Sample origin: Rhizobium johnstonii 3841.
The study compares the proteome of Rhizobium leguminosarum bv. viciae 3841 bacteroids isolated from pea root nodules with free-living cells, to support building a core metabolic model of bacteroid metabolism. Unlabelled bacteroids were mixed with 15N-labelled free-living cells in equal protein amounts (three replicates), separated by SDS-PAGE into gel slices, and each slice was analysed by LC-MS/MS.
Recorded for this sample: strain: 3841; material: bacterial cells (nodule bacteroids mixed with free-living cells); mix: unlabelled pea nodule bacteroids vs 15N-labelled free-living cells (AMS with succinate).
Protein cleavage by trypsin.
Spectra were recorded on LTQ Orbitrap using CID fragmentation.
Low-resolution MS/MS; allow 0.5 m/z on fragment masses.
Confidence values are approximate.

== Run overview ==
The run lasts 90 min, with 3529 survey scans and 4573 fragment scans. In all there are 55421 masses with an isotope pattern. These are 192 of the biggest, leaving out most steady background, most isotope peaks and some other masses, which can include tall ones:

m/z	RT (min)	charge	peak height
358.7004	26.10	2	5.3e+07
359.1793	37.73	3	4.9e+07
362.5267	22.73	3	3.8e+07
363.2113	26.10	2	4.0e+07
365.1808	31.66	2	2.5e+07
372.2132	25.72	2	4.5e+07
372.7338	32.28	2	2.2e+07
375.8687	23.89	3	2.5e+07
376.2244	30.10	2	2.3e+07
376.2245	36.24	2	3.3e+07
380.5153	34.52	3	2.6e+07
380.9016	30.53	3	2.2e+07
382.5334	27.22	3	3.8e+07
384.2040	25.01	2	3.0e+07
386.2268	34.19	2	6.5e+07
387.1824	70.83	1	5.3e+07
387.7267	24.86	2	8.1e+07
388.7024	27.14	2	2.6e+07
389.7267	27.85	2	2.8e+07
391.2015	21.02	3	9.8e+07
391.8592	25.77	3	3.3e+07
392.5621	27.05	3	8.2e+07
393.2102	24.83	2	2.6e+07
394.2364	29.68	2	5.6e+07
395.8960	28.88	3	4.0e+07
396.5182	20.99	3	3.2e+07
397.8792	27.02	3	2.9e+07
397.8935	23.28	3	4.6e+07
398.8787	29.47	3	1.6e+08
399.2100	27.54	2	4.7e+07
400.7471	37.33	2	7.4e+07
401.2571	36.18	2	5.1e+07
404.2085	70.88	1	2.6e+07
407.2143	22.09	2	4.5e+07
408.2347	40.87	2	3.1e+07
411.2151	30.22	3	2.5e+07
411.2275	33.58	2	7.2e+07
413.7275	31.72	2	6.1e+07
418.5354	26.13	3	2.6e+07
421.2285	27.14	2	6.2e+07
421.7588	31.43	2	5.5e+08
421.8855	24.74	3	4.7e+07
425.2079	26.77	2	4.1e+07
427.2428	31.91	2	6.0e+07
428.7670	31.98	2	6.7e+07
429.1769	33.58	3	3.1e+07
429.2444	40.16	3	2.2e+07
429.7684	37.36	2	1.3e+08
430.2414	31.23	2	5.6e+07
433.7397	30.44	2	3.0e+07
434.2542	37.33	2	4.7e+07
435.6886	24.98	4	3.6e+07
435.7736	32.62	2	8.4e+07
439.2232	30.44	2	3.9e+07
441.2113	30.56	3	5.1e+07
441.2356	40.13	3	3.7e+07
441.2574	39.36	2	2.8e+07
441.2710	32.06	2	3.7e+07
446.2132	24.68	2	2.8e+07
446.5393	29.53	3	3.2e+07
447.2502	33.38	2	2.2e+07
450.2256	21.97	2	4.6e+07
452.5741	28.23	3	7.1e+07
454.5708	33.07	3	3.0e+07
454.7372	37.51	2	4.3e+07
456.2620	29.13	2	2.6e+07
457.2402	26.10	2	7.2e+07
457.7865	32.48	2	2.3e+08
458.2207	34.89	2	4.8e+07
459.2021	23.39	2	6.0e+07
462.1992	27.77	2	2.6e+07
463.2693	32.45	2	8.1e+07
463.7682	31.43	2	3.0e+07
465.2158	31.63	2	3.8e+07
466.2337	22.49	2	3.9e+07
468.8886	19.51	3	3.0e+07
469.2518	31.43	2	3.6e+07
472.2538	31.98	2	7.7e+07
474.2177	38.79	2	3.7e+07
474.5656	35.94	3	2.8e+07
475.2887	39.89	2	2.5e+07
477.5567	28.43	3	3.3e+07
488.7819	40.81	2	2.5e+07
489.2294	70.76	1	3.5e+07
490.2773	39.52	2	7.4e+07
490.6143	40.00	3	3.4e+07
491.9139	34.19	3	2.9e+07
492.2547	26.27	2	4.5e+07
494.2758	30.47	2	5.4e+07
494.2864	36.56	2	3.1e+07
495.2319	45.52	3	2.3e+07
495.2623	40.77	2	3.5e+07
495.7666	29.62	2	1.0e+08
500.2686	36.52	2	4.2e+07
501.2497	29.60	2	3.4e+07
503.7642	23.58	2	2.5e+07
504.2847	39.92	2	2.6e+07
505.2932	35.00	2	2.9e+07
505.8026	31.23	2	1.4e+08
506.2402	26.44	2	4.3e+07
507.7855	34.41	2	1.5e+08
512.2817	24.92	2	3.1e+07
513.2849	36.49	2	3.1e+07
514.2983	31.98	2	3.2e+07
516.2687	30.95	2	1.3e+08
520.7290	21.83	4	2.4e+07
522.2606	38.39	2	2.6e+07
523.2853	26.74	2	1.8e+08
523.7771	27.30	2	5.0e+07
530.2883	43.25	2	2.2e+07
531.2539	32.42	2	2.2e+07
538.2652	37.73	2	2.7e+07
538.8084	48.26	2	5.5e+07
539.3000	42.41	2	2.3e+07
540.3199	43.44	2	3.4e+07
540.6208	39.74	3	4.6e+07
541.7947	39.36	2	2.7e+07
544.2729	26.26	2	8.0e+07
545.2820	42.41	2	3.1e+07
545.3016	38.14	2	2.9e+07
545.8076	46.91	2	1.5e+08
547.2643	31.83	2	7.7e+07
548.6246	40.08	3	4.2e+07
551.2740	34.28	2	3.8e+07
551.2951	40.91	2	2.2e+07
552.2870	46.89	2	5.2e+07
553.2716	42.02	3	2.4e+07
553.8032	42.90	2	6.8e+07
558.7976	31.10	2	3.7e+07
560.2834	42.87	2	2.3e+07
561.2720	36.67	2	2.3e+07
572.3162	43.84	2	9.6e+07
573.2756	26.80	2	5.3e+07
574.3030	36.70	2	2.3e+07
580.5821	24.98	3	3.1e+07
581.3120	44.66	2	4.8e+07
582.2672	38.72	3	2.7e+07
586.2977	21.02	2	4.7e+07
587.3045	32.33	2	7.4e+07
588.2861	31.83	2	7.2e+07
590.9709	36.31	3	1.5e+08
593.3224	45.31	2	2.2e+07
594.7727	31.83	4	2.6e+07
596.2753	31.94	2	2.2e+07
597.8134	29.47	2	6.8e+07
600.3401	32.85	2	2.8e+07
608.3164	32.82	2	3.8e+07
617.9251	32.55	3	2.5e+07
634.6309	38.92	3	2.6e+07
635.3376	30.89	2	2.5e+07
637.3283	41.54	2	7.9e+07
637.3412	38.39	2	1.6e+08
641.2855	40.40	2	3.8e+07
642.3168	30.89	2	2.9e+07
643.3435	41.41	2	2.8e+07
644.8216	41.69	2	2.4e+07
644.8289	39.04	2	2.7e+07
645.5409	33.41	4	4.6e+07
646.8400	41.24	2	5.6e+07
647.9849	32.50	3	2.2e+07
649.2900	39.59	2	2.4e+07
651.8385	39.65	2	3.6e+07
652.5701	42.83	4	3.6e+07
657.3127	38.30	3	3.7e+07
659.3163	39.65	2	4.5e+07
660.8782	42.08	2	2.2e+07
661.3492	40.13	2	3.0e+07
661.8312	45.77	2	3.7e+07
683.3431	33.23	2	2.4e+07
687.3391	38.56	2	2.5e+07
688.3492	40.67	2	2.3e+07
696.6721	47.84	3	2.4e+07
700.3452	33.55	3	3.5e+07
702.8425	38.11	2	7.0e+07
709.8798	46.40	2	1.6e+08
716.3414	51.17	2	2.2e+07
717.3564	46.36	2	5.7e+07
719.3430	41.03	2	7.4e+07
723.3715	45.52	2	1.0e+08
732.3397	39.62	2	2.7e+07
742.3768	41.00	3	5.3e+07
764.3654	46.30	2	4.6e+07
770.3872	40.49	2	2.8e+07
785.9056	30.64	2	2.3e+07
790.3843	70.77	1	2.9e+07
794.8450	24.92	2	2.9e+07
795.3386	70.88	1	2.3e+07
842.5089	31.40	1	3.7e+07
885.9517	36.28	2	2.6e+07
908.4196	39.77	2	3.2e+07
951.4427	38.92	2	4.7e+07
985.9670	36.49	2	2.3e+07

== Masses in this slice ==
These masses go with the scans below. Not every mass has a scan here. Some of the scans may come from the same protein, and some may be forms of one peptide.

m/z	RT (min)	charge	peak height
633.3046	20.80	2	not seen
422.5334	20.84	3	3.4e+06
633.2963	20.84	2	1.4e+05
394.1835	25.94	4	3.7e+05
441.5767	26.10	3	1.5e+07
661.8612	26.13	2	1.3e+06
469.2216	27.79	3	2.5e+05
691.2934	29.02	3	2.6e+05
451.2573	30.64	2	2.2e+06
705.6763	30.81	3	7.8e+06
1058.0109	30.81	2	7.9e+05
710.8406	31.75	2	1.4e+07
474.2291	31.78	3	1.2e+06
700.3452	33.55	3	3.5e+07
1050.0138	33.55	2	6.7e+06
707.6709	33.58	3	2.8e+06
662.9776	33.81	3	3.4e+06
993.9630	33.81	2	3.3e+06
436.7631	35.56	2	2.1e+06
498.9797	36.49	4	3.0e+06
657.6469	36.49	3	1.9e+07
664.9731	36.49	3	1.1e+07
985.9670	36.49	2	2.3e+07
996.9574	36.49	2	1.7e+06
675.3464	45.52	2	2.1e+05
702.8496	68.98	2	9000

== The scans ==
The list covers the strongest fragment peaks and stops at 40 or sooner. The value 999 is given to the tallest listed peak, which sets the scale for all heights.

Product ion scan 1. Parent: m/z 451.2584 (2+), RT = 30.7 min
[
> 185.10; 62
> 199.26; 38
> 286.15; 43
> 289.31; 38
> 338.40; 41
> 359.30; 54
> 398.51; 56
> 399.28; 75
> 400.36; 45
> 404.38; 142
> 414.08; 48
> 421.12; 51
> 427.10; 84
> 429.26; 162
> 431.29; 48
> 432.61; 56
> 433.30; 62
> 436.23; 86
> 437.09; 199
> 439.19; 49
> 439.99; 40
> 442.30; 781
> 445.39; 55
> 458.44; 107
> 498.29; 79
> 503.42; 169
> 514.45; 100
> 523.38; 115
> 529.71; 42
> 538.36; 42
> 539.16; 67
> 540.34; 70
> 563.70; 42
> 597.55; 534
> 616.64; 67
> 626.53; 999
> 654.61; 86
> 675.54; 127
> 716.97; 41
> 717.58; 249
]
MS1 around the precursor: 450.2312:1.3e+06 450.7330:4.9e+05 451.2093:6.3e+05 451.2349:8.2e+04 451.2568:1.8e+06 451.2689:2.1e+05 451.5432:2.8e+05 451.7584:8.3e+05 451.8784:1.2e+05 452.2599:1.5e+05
Call: AITLVDNR - 0.98
Peaks accounted for: 289.31 is y2, 399.28 is b4, 404.38 is y3, 442.30 is p-H2O^2, 503.42 is y4, 717.58 is y6

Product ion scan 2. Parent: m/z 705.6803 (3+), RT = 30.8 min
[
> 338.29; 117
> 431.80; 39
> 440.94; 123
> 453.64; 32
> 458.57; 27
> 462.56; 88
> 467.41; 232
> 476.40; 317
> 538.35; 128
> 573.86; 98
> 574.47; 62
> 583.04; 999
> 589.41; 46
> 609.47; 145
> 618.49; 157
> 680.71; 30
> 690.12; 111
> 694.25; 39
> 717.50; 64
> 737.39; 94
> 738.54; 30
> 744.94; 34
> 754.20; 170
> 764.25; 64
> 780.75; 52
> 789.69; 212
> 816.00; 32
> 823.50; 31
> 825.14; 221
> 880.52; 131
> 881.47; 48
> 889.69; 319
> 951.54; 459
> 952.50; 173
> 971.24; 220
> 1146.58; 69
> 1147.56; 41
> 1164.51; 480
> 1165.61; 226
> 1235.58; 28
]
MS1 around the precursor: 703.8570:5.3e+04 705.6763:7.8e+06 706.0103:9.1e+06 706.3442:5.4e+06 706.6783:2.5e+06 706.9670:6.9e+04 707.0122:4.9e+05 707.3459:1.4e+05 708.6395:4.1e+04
Call: KM(ox)TVIQYAPDSQQAAEYR - 0.99
Peaks accounted for: 338.29 is y2, 440.94 is b7^2, 467.41 is y3 or b8-H2O^2, 476.40 is b4 or b8^2, 538.35 is y4, 583.04 is y10^2, 589.41 is b5, 609.47 is y5, 618.49 is y11^2, 690.12 is b12^2, 717.50 is b6, 737.39 is y6, 738.54 is y6 isotope, 744.94 is b13-H2O^2, 754.20 is b13^2, 764.25 is y13^2, 789.69 is b14^2, 816.00 is b15-H2O^2, 825.14 is b15^2, 880.52 is b7, 881.47 is b7 isotope, 889.69 is b16^2, 951.54 is b8, 952.50 is y8, 971.24 is b17^2, 1164.51 is y10, 1165.61 is y10 isotope, 1235.58 is y11

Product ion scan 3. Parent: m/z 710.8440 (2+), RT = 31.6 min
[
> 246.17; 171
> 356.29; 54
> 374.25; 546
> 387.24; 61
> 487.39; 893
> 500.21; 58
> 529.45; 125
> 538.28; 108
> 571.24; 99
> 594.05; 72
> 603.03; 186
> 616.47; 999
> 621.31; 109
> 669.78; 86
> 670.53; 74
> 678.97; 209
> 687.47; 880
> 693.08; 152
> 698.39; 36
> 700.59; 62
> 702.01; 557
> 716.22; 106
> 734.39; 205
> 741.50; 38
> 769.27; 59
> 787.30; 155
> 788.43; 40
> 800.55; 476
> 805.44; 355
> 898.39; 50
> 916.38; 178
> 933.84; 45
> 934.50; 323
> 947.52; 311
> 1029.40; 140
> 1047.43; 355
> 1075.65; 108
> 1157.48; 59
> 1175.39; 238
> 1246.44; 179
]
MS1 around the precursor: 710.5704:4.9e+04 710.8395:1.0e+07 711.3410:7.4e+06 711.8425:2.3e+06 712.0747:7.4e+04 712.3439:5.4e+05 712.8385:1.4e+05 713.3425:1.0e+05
Call: TDEQM(ox)LAELQAR - 0.99
Peaks accounted for: 246.17 is y2, 356.29 is y3-H2O, 374.25 is y3, 487.39 is y4, 529.45 is y9-H2O^2, 538.28 is y9^2, 594.05 is y10-H2O^2, 603.03 is y10^2, 616.47 is y5, 621.31 is b5, 687.47 is y6, 702.01 is p-H2O^2, 734.39 is b6, 787.30 is b7-H2O, 800.55 is y7, 805.44 is b7, 916.38 is b8-H2O, 934.50 is b8, 947.52 is y8, 1029.40 is b9-H2O, 1047.43 is b9, 1075.65 is y9, 1157.48 is b10-H2O

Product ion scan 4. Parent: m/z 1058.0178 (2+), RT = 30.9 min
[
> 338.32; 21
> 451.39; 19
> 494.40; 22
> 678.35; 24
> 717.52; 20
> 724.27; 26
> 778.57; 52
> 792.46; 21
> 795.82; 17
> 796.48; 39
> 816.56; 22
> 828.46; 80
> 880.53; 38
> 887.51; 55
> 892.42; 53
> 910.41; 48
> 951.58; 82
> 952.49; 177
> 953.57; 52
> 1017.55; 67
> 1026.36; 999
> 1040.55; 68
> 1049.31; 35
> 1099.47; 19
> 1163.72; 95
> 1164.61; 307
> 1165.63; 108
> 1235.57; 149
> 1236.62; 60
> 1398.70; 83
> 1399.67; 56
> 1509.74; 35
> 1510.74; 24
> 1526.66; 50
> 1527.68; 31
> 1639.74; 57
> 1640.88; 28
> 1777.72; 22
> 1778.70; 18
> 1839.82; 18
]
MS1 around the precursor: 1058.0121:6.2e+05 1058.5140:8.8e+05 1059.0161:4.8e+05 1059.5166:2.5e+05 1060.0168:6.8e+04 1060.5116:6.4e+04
The same neutral mass as scan 2, in a different charge state and at about the same time. Shared peaks include scan 2's b6, b7, b8, y2, y8, y10 and y11.
Call: KM(ox)TVIQYAPDSQQAAEYR - 0.90
Peaks accounted for: 338.32 is y2, 717.52 is b6, 880.53 is b7, 951.58 is b8, 952.49 is y8, 953.57 is y8 isotope, 1049.31 is p-H2O^2, 1163.72 is b10, 1164.61 is y10, 1165.63 is y10 isotope, 1235.57 is y11, 1236.62 is y11 isotope, 1398.70 is y12, 1399.67 is y12 isotope, 1509.74 is y13-NH3, 1510.74 is y13-NH3 isotope, 1526.66 is y13, 1527.68 is y13 isotope, 1639.74 is y14, 1640.88 is y14 isotope

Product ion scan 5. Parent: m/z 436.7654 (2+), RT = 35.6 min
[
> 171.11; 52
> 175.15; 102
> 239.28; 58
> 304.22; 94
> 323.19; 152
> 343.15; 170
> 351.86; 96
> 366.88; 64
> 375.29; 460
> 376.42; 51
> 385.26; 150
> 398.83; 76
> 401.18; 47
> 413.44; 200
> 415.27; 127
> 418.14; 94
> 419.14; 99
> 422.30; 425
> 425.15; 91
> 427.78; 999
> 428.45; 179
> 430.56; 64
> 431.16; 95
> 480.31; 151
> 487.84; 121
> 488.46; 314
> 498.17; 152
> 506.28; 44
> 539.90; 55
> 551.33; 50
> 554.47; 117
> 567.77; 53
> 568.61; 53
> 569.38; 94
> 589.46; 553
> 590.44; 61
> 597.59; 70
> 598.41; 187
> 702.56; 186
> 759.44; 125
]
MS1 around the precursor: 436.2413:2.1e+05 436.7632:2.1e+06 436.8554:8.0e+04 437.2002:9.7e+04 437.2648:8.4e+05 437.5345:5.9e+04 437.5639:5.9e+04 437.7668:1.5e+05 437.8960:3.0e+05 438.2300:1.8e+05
Call: LGLTIAER - 0.99
Peaks accounted for: 171.11 is b2, 175.15 is y1, 304.22 is y2, 351.86 is y6^2, 375.29 is y3, 376.42 is y3 isotope, 385.26 is b4, 427.78 is p-H2O^2, 480.31 is b5-H2O, 488.46 is y4, 498.17 is b5, 551.33 is b6-H2O, 569.38 is b6, 589.46 is y5, 590.44 is y5 isotope, 702.56 is y6, 759.44 is y7

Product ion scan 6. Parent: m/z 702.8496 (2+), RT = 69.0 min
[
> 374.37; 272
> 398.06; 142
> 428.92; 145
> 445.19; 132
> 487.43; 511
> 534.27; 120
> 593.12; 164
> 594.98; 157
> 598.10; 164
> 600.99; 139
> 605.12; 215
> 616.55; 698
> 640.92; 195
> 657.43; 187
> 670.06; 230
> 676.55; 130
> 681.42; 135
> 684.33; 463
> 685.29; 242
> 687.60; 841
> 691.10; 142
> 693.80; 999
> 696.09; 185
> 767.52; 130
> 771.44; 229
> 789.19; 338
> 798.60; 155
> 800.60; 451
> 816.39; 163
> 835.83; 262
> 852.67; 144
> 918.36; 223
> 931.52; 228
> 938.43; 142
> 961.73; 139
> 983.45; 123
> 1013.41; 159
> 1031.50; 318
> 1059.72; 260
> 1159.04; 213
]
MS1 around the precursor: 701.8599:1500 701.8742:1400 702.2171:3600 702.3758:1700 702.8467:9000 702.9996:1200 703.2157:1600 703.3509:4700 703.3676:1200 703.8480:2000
Relative to scan 3, the neutral mass is about 15.99 Da lighter. Recurring here: scan 3's y3, y4, y5, y6 and y7. Shifted by that mass: scan 3's b5 to 605.12, b7 to 789.19, b8 to 918.36, b9 to 1031.50, y8 to 931.52.
Call: TDEQMLAELQAR - 0.99
Peaks accounted for: 374.37 is y3, 487.43 is y4, 594.98 is y10^2, 605.12 is b5, 616.55 is y5, 687.60 is y6, 693.80 is p-H2O^2, 771.44 is b7-H2O, 789.19 is b7, 800.60 is y7, 918.36 is b8, 931.52 is y8, 1013.41 is b9-H2O, 1031.50 is b9, 1059.72 is y9

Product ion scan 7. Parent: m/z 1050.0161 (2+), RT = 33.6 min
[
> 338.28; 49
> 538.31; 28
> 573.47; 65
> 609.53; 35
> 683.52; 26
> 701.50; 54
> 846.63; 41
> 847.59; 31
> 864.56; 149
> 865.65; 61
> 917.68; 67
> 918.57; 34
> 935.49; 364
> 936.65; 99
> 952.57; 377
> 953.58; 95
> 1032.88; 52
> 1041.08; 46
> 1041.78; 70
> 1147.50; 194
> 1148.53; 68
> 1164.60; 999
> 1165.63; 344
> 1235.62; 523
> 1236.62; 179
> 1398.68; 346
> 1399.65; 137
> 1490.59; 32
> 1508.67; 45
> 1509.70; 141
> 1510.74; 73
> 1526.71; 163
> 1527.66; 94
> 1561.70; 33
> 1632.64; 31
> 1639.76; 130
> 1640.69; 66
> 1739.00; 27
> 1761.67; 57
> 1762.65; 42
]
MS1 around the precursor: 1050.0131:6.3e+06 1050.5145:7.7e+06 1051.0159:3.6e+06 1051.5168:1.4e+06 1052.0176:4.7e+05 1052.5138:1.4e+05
Against scan 2, this peptide measures about 16.00 Da lighter. Recurring here: that scan's y2, y4, y8, y10 and y11. Moved by the same mass: scan 2's b5 to 573.47, b6 to 701.50, b7 to 864.56, b8 to 935.49.
Call: KMTVIQYAPDSQQAAEYR - 0.99
Peaks accounted for: 338.28 is y2, 538.31 is y4, 573.47 is b5, 683.52 is b6-H2O, 701.50 is b6, 846.63 is b7-H2O, 864.56 is b7, 917.68 is b8-H2O, 935.49 is b8, 936.65 is b8 isotope, 952.57 is y8, 953.58 is y8 isotope, 1041.08 is p-H2O^2, 1147.50 is b10 or y10-NH3, 1164.60 is y10, 1165.63 is y10 isotope, 1235.62 is y11, 1236.62 is y11 isotope, 1398.68 is y12, 1399.65 is y12 isotope, 1490.59 is b13, 1508.67 is y13-H2O, 1509.70 is y13-NH3, 1510.74 is y13-NH3 isotope, 1526.71 is y13, 1527.66 is y13 isotope, 1561.70 is b14, 1632.64 is b15, 1639.76 is y14, 1640.69 is y14 isotope, 1739.00 is y15, 1761.67 is b16, 1762.65 is b16 isotope

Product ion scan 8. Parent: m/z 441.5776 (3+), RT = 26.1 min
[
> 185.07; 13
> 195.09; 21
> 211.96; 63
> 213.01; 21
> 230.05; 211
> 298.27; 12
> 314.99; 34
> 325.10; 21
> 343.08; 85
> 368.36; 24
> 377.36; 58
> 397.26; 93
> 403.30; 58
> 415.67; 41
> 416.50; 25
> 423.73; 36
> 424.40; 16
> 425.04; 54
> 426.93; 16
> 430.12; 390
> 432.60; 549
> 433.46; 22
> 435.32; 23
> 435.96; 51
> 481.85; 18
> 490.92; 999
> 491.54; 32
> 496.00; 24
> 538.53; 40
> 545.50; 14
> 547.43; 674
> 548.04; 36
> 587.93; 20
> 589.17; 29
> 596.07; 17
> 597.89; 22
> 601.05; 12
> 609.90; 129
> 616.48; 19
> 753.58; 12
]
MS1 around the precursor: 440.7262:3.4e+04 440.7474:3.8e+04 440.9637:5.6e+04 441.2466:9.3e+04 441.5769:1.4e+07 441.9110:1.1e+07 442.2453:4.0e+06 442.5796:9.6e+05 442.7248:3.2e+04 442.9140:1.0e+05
Call: DNIVQHAELRK - 0.99
Peaks accounted for: 211.96 is b2-H2O, 230.05 is b2, 325.10 is b3-H2O, 343.08 is b3, 377.36 is y6^2, 397.26 is y10-H2O^3, 490.92 is y8^2, 547.43 is y9^2

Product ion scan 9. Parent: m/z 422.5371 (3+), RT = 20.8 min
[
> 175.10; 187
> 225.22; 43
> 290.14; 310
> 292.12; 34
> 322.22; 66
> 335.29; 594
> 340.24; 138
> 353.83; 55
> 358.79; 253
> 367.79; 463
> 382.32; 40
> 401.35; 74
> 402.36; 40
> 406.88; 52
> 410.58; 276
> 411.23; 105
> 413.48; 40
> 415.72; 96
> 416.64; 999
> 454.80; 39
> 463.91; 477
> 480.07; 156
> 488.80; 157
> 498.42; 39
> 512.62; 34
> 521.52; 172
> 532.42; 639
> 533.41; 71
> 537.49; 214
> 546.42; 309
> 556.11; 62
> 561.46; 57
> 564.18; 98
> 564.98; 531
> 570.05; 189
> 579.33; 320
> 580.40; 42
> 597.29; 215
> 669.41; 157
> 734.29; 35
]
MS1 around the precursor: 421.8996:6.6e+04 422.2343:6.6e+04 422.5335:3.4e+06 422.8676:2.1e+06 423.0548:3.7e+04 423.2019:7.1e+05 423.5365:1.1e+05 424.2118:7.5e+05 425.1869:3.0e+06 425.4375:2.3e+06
Call: HSDASVHIEDR - 0.99
Peaks accounted for: 175.10 is y1, 225.22 is b2, 290.14 is y2, 322.22 is b3-H2O, 335.29 is y5^2, 340.24 is b3, 358.79 is b7-H2O^2 or b10-H2O^3, 367.79 is b7^2, 401.35 is y3-H2O, 411.23 is b4, 416.64 is p-H2O^3, 454.80 is y8-H2O^2, 463.91 is y8^2, 488.80 is b9^2, 498.42 is b5, 521.52 is y9^2, 532.42 is y4, 533.41 is y4 isotope, 537.49 is b10-H2O^2, 546.42 is b10^2, 564.98 is y10^2, 597.29 is b6, 669.41 is y5, 734.29 is b7

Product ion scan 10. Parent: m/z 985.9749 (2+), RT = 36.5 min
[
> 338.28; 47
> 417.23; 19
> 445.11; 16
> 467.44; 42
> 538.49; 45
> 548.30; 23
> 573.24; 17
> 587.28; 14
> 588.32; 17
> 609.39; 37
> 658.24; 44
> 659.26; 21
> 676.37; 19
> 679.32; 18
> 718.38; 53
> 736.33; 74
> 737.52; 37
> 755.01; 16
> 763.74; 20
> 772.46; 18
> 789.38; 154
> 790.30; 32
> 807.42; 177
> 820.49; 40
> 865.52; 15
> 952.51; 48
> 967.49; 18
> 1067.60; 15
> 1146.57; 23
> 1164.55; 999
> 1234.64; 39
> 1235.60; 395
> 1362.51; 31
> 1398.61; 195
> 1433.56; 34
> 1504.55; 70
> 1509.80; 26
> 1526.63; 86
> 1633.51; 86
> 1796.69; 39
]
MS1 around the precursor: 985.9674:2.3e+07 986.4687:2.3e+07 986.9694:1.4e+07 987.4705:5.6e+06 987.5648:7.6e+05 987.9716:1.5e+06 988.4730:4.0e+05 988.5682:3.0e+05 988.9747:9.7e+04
Compared with scan 7, this peptide measures about 128.08 Da lighter. Recurring here: that scan's y2, y4, y8, y10, y11, y12 and y13. Moved by the same mass: that scan's b6 to 573.24 (b5 here), b7 to 736.33 (b6 here), b8 to 807.42 (b7 here), b13 to 1362.51 (b12 here), b14 to 1433.56 (b13 here).
Call: MTVIQYAPDSQQAAEYR - 0.99
Peaks accounted for: 338.28 is y2, 467.44 is y3, 538.49 is y4, 573.24 is b5, 609.39 is y5, 718.38 is b6-H2O, 736.33 is b6, 763.74 is y13^2, 789.38 is b7-H2O, 807.42 is b7, 820.49 is y14^2, 865.52 is y7, 952.51 is y8, 1146.57 is y10-H2O, 1164.55 is y10, 1234.64 is b11, 1235.60 is y11, 1362.51 is b12, 1398.61 is y12, 1433.56 is b13, 1504.55 is b14, 1509.80 is y13-NH3, 1526.63 is y13, 1633.51 is b15, 1796.69 is b16

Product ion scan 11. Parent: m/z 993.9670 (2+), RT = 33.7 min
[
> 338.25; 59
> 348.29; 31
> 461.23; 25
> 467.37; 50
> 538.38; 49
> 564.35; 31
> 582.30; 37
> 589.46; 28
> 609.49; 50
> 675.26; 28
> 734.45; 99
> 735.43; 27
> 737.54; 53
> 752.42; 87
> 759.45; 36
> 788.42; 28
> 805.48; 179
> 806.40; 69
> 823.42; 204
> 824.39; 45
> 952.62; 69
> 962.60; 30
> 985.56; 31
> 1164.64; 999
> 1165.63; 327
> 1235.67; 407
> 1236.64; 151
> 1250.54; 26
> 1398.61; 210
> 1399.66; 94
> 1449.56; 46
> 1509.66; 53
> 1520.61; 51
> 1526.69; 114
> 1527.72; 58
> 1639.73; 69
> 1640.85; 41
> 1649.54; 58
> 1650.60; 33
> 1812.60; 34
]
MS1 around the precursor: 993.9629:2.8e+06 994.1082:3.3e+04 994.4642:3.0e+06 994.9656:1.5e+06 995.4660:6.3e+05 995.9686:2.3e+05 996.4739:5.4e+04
Relative to scan 10, the neutral mass is about 15.98 Da heavier. The peaks in common include that scan's y3, y4, y5, y8, y10, y11, y12 and y13. Moved by the same mass: that scan's b5 to 589.46, b6 to 752.42, b7 to 823.42, b11 to 1250.54, b13 to 1449.56.
Call: M(ox)TVIQYAPDSQQAAEYR - 0.99
Peaks accounted for: 338.25 is y2, 348.29 is b3, 461.23 is b4, 467.37 is y3, 538.38 is y4, 589.46 is b5, 609.49 is y5, 734.45 is b6-H2O, 737.54 is y6, 752.42 is b6, 805.48 is b7-H2O, 823.42 is b7, 824.39 is b7 isotope, 952.62 is y8, 1164.64 is y10, 1165.63 is y10 isotope, 1235.67 is y11, 1236.64 is y11 isotope, 1250.54 is b11, 1398.61 is y12, 1399.66 is y12 isotope, 1449.56 is b13, 1509.66 is y13-NH3, 1520.61 is b14, 1526.69 is y13, 1527.72 is y13 isotope, 1639.73 is y14, 1640.85 is y14 isotope

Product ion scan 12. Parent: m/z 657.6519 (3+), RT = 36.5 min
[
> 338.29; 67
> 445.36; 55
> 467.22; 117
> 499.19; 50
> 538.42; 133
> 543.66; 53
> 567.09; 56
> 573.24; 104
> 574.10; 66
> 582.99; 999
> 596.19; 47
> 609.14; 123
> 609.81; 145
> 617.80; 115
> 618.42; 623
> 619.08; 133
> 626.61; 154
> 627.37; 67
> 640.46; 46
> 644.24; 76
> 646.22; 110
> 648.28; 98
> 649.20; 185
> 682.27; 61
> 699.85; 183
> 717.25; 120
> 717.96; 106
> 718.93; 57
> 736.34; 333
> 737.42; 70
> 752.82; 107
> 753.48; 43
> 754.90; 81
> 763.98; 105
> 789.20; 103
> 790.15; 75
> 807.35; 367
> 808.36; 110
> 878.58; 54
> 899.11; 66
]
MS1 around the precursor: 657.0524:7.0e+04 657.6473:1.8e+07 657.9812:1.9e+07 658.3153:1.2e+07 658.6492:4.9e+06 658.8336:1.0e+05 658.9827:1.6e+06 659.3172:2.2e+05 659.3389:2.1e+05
Same neutral mass as scan 10, in a different charge state and at about the same time. Recurring here: that scan's b5, b6, b7, y2, y3 and y13^2.
Call: MTVIQYAPDSQQAAEYR - 0.99
Peaks accounted for: 338.29 is y2, 467.22 is y3, 573.24 is b5, 582.99 is y10^2, 617.80 is b11^2, 618.42 is y11^2, 699.85 is y12^2, 717.25 is b13^2, 736.34 is b6, 752.82 is b14^2, 754.90 is y13-H2O^2, 763.98 is y13^2, 807.35 is b7, 808.36 is b7 isotope, 899.11 is b16^2

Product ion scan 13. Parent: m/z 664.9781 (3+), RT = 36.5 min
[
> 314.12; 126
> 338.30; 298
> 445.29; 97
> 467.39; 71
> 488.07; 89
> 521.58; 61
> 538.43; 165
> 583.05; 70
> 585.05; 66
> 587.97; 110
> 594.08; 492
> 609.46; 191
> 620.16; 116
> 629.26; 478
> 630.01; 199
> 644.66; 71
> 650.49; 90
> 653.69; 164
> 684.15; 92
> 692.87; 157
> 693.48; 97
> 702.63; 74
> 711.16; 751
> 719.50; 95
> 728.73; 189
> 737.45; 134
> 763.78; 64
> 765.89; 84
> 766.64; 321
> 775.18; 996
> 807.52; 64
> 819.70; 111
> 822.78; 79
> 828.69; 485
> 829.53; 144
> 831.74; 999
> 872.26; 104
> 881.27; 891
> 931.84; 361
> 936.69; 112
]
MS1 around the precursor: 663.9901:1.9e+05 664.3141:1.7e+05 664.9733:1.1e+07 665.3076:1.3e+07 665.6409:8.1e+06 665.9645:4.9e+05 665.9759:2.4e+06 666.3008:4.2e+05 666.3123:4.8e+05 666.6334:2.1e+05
Against scan 10, the neutral mass is about 21.98 Da heavier. Recurring here: that scan's b7, y2, y3, y4 and y5. Shifted by that mass, divided by the ion's charge: that scan's y13^2 to 775.18, y14^2 to 831.74.
Call: MTVIQYAPDSQQAAEYR plus a sodium ion in place of a proton (+21.982 Da), site not determined - 0.90
Peaks accounted for: 314.12 is b3-H2O, 338.30 is y2, 445.29 is b4, 467.39 is y3, 521.58 is b9^2, 538.43 is y4, 585.05 is y10-H2O^2, 594.08 is y10^2, 609.46 is y5, 629.26 is y11^2 or b11^2, 684.15 is b12-H2O^2, 692.87 is b12^2, 711.16 is y12^2, 728.73 is b13^2, 737.45 is y6, 763.78 is b14^2, 775.18 is y13^2, 807.52 is b7, 819.70 is b15-H2O^2, 828.69 is b15^2, 831.74 is y14^2, 872.26 is y15-H2O^2, 881.27 is y15^2, 931.84 is y16^2

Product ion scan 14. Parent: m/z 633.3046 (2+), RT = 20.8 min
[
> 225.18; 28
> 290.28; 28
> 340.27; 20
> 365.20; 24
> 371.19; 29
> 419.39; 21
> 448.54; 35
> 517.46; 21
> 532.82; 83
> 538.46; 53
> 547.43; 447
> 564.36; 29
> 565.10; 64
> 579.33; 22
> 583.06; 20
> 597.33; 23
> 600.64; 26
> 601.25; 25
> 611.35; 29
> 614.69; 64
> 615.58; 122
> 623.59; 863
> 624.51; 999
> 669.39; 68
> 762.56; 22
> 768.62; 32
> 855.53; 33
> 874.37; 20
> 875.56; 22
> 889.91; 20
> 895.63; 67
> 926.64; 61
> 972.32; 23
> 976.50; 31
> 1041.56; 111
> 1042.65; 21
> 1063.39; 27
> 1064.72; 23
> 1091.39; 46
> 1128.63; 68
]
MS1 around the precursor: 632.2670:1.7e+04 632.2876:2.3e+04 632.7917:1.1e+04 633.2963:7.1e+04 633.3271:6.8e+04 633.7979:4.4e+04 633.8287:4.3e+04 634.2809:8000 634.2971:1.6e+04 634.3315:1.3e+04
Same neutral mass as scan 9, at another charge and at about the same time. Recurring here: scan 9's b2, b3, b6, y2 and y5.
Call: HSDASVHIEDR - 0.90
Peaks accounted for: 225.18 is b2, 290.28 is y2, 340.27 is b3, 579.33 is b6-H2O, 597.33 is b6, 624.51 is p-H2O^2, 669.39 is y5, 768.62 is y6, 855.53 is y7, 926.64 is y8, 976.50 is b9, 1041.56 is y9, 1042.65 is y9 isotope, 1128.63 is y10

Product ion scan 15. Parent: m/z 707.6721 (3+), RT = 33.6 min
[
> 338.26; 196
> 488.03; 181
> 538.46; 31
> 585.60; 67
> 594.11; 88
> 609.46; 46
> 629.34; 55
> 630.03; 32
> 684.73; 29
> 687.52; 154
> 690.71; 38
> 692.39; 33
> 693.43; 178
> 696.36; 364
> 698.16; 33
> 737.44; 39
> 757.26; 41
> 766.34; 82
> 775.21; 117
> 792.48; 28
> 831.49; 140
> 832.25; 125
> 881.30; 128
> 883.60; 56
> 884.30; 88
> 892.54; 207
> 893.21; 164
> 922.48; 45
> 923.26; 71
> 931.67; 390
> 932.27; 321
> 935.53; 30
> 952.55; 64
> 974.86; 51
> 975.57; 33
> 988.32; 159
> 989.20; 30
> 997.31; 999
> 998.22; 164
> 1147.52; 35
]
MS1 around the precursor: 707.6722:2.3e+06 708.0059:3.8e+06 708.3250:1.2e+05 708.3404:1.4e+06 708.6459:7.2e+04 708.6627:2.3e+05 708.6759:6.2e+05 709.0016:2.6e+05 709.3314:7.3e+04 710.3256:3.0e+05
Call: unassigned

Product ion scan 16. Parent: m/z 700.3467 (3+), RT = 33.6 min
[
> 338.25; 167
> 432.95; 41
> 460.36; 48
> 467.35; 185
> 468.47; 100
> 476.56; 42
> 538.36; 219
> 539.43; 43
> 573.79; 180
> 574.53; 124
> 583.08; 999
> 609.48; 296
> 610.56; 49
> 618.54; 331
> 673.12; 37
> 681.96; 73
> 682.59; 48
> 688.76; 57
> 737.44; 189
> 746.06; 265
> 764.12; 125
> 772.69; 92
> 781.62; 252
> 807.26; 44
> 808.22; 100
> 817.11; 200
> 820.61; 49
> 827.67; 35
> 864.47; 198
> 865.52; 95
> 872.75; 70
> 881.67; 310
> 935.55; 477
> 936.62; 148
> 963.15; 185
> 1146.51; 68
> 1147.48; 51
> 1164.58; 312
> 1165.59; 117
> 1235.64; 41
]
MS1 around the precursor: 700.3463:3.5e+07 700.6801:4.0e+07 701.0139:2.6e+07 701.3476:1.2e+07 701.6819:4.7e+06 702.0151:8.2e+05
Same neutral mass as scan 7, at another charge and at about the same time. Recurring here: scan 7's b7, b8, y2, y4, y10 and y11.
Call: KMTVIQYAPDSQQAAEYR - 0.99
Peaks accounted for: 338.25 is y2, 432.95 is b7^2, 460.36 is b4, 467.35 is y3, 538.36 is y4, 539.43 is y4 isotope, 574.53 is b10^2, 583.08 is y10^2, 618.54 is y11^2, 673.12 is b12-H2O^2, 681.96 is b12^2, 737.44 is y6, 746.06 is b13^2, 764.12 is y13^2, 772.69 is b14-H2O^2, 781.62 is b14^2, 808.22 is b15-H2O^2, 817.11 is b15^2, 820.61 is y14^2, 864.47 is b7, 865.52 is y7, 872.75 is b16-H2O^2, 881.67 is b16^2, 935.55 is b8, 936.62 is b8 isotope, 963.15 is b17^2, 1146.51 is y10-H2O, 1147.48 is y10-H2O isotope, 1164.58 is y10, 1165.59 is y10 isotope, 1235.64 is y11

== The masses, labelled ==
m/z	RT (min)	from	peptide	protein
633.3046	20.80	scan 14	HSDASVHIEDR	Probable branched-chain-amino-acid aminotransferase (Q1MGZ2)
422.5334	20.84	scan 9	HSDASVHIEDR	Probable branched-chain-amino-acid aminotransferase (Q1MGZ2)
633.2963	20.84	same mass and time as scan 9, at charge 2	HSDASVHIEDR	Probable branched-chain-amino-acid aminotransferase (Q1MGZ2)
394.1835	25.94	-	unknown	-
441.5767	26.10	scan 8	DNIVQHAELRK	nifH
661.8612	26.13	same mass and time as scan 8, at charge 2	DNIVQHAELRK	nifH
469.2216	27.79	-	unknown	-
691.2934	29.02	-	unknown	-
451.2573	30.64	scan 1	AITLVDNR	Probable branched-chain-amino-acid aminotransferase (Q1MGZ2)
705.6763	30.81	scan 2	KM(ox)TVIQYAPDSQQAAEYR	nifH
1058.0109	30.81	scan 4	KM(ox)TVIQYAPDSQQAAEYR	nifH
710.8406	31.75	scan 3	TDEQM(ox)LAELQAR	nifH
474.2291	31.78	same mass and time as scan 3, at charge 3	TDEQM(ox)LAELQAR	nifH
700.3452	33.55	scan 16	KMTVIQYAPDSQQAAEYR	nifH
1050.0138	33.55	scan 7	KMTVIQYAPDSQQAAEYR	nifH
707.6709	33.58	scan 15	unknown	-
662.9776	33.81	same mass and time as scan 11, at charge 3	M(ox)TVIQYAPDSQQAAEYR	nifH
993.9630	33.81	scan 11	M(ox)TVIQYAPDSQQAAEYR	nifH
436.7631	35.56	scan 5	LGLTIAER	Probable branched-chain-amino-acid aminotransferase (Q1MGZ2)
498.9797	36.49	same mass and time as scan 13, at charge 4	MTVIQYAPDSQQAAEYR + a sodium ion in place of a proton (+21.982 Da) (site open)	nifH
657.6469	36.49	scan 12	MTVIQYAPDSQQAAEYR	nifH
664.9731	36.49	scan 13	MTVIQYAPDSQQAAEYR with a sodium ion in place of a proton (+21.982 Da) (unlocalised)	nifH
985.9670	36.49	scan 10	MTVIQYAPDSQQAAEYR	nifH
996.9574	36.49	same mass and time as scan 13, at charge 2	MTVIQYAPDSQQAAEYR plus a sodium ion in place of a proton (+21.982 Da), site not determined	nifH
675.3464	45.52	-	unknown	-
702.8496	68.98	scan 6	TDEQMLAELQAR	nifH

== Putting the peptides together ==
- Scans 1, 5, 9 and 14: 3 peptides of Probable branched-chain-amino-acid aminotransferase (RL2283, Q1MGZ2). These scans cover residues 14-24, 135-142 and 222-229 of its 287 residues.
- Scans 2, 3, 4, 6, 7, 8, 10, 11, 12, 13 and 16: 4 peptides of Nitrogenase iron protein (nifH, Q1M7Z2). These scans cover residues 215-242 and 278-289 of its 297 residues.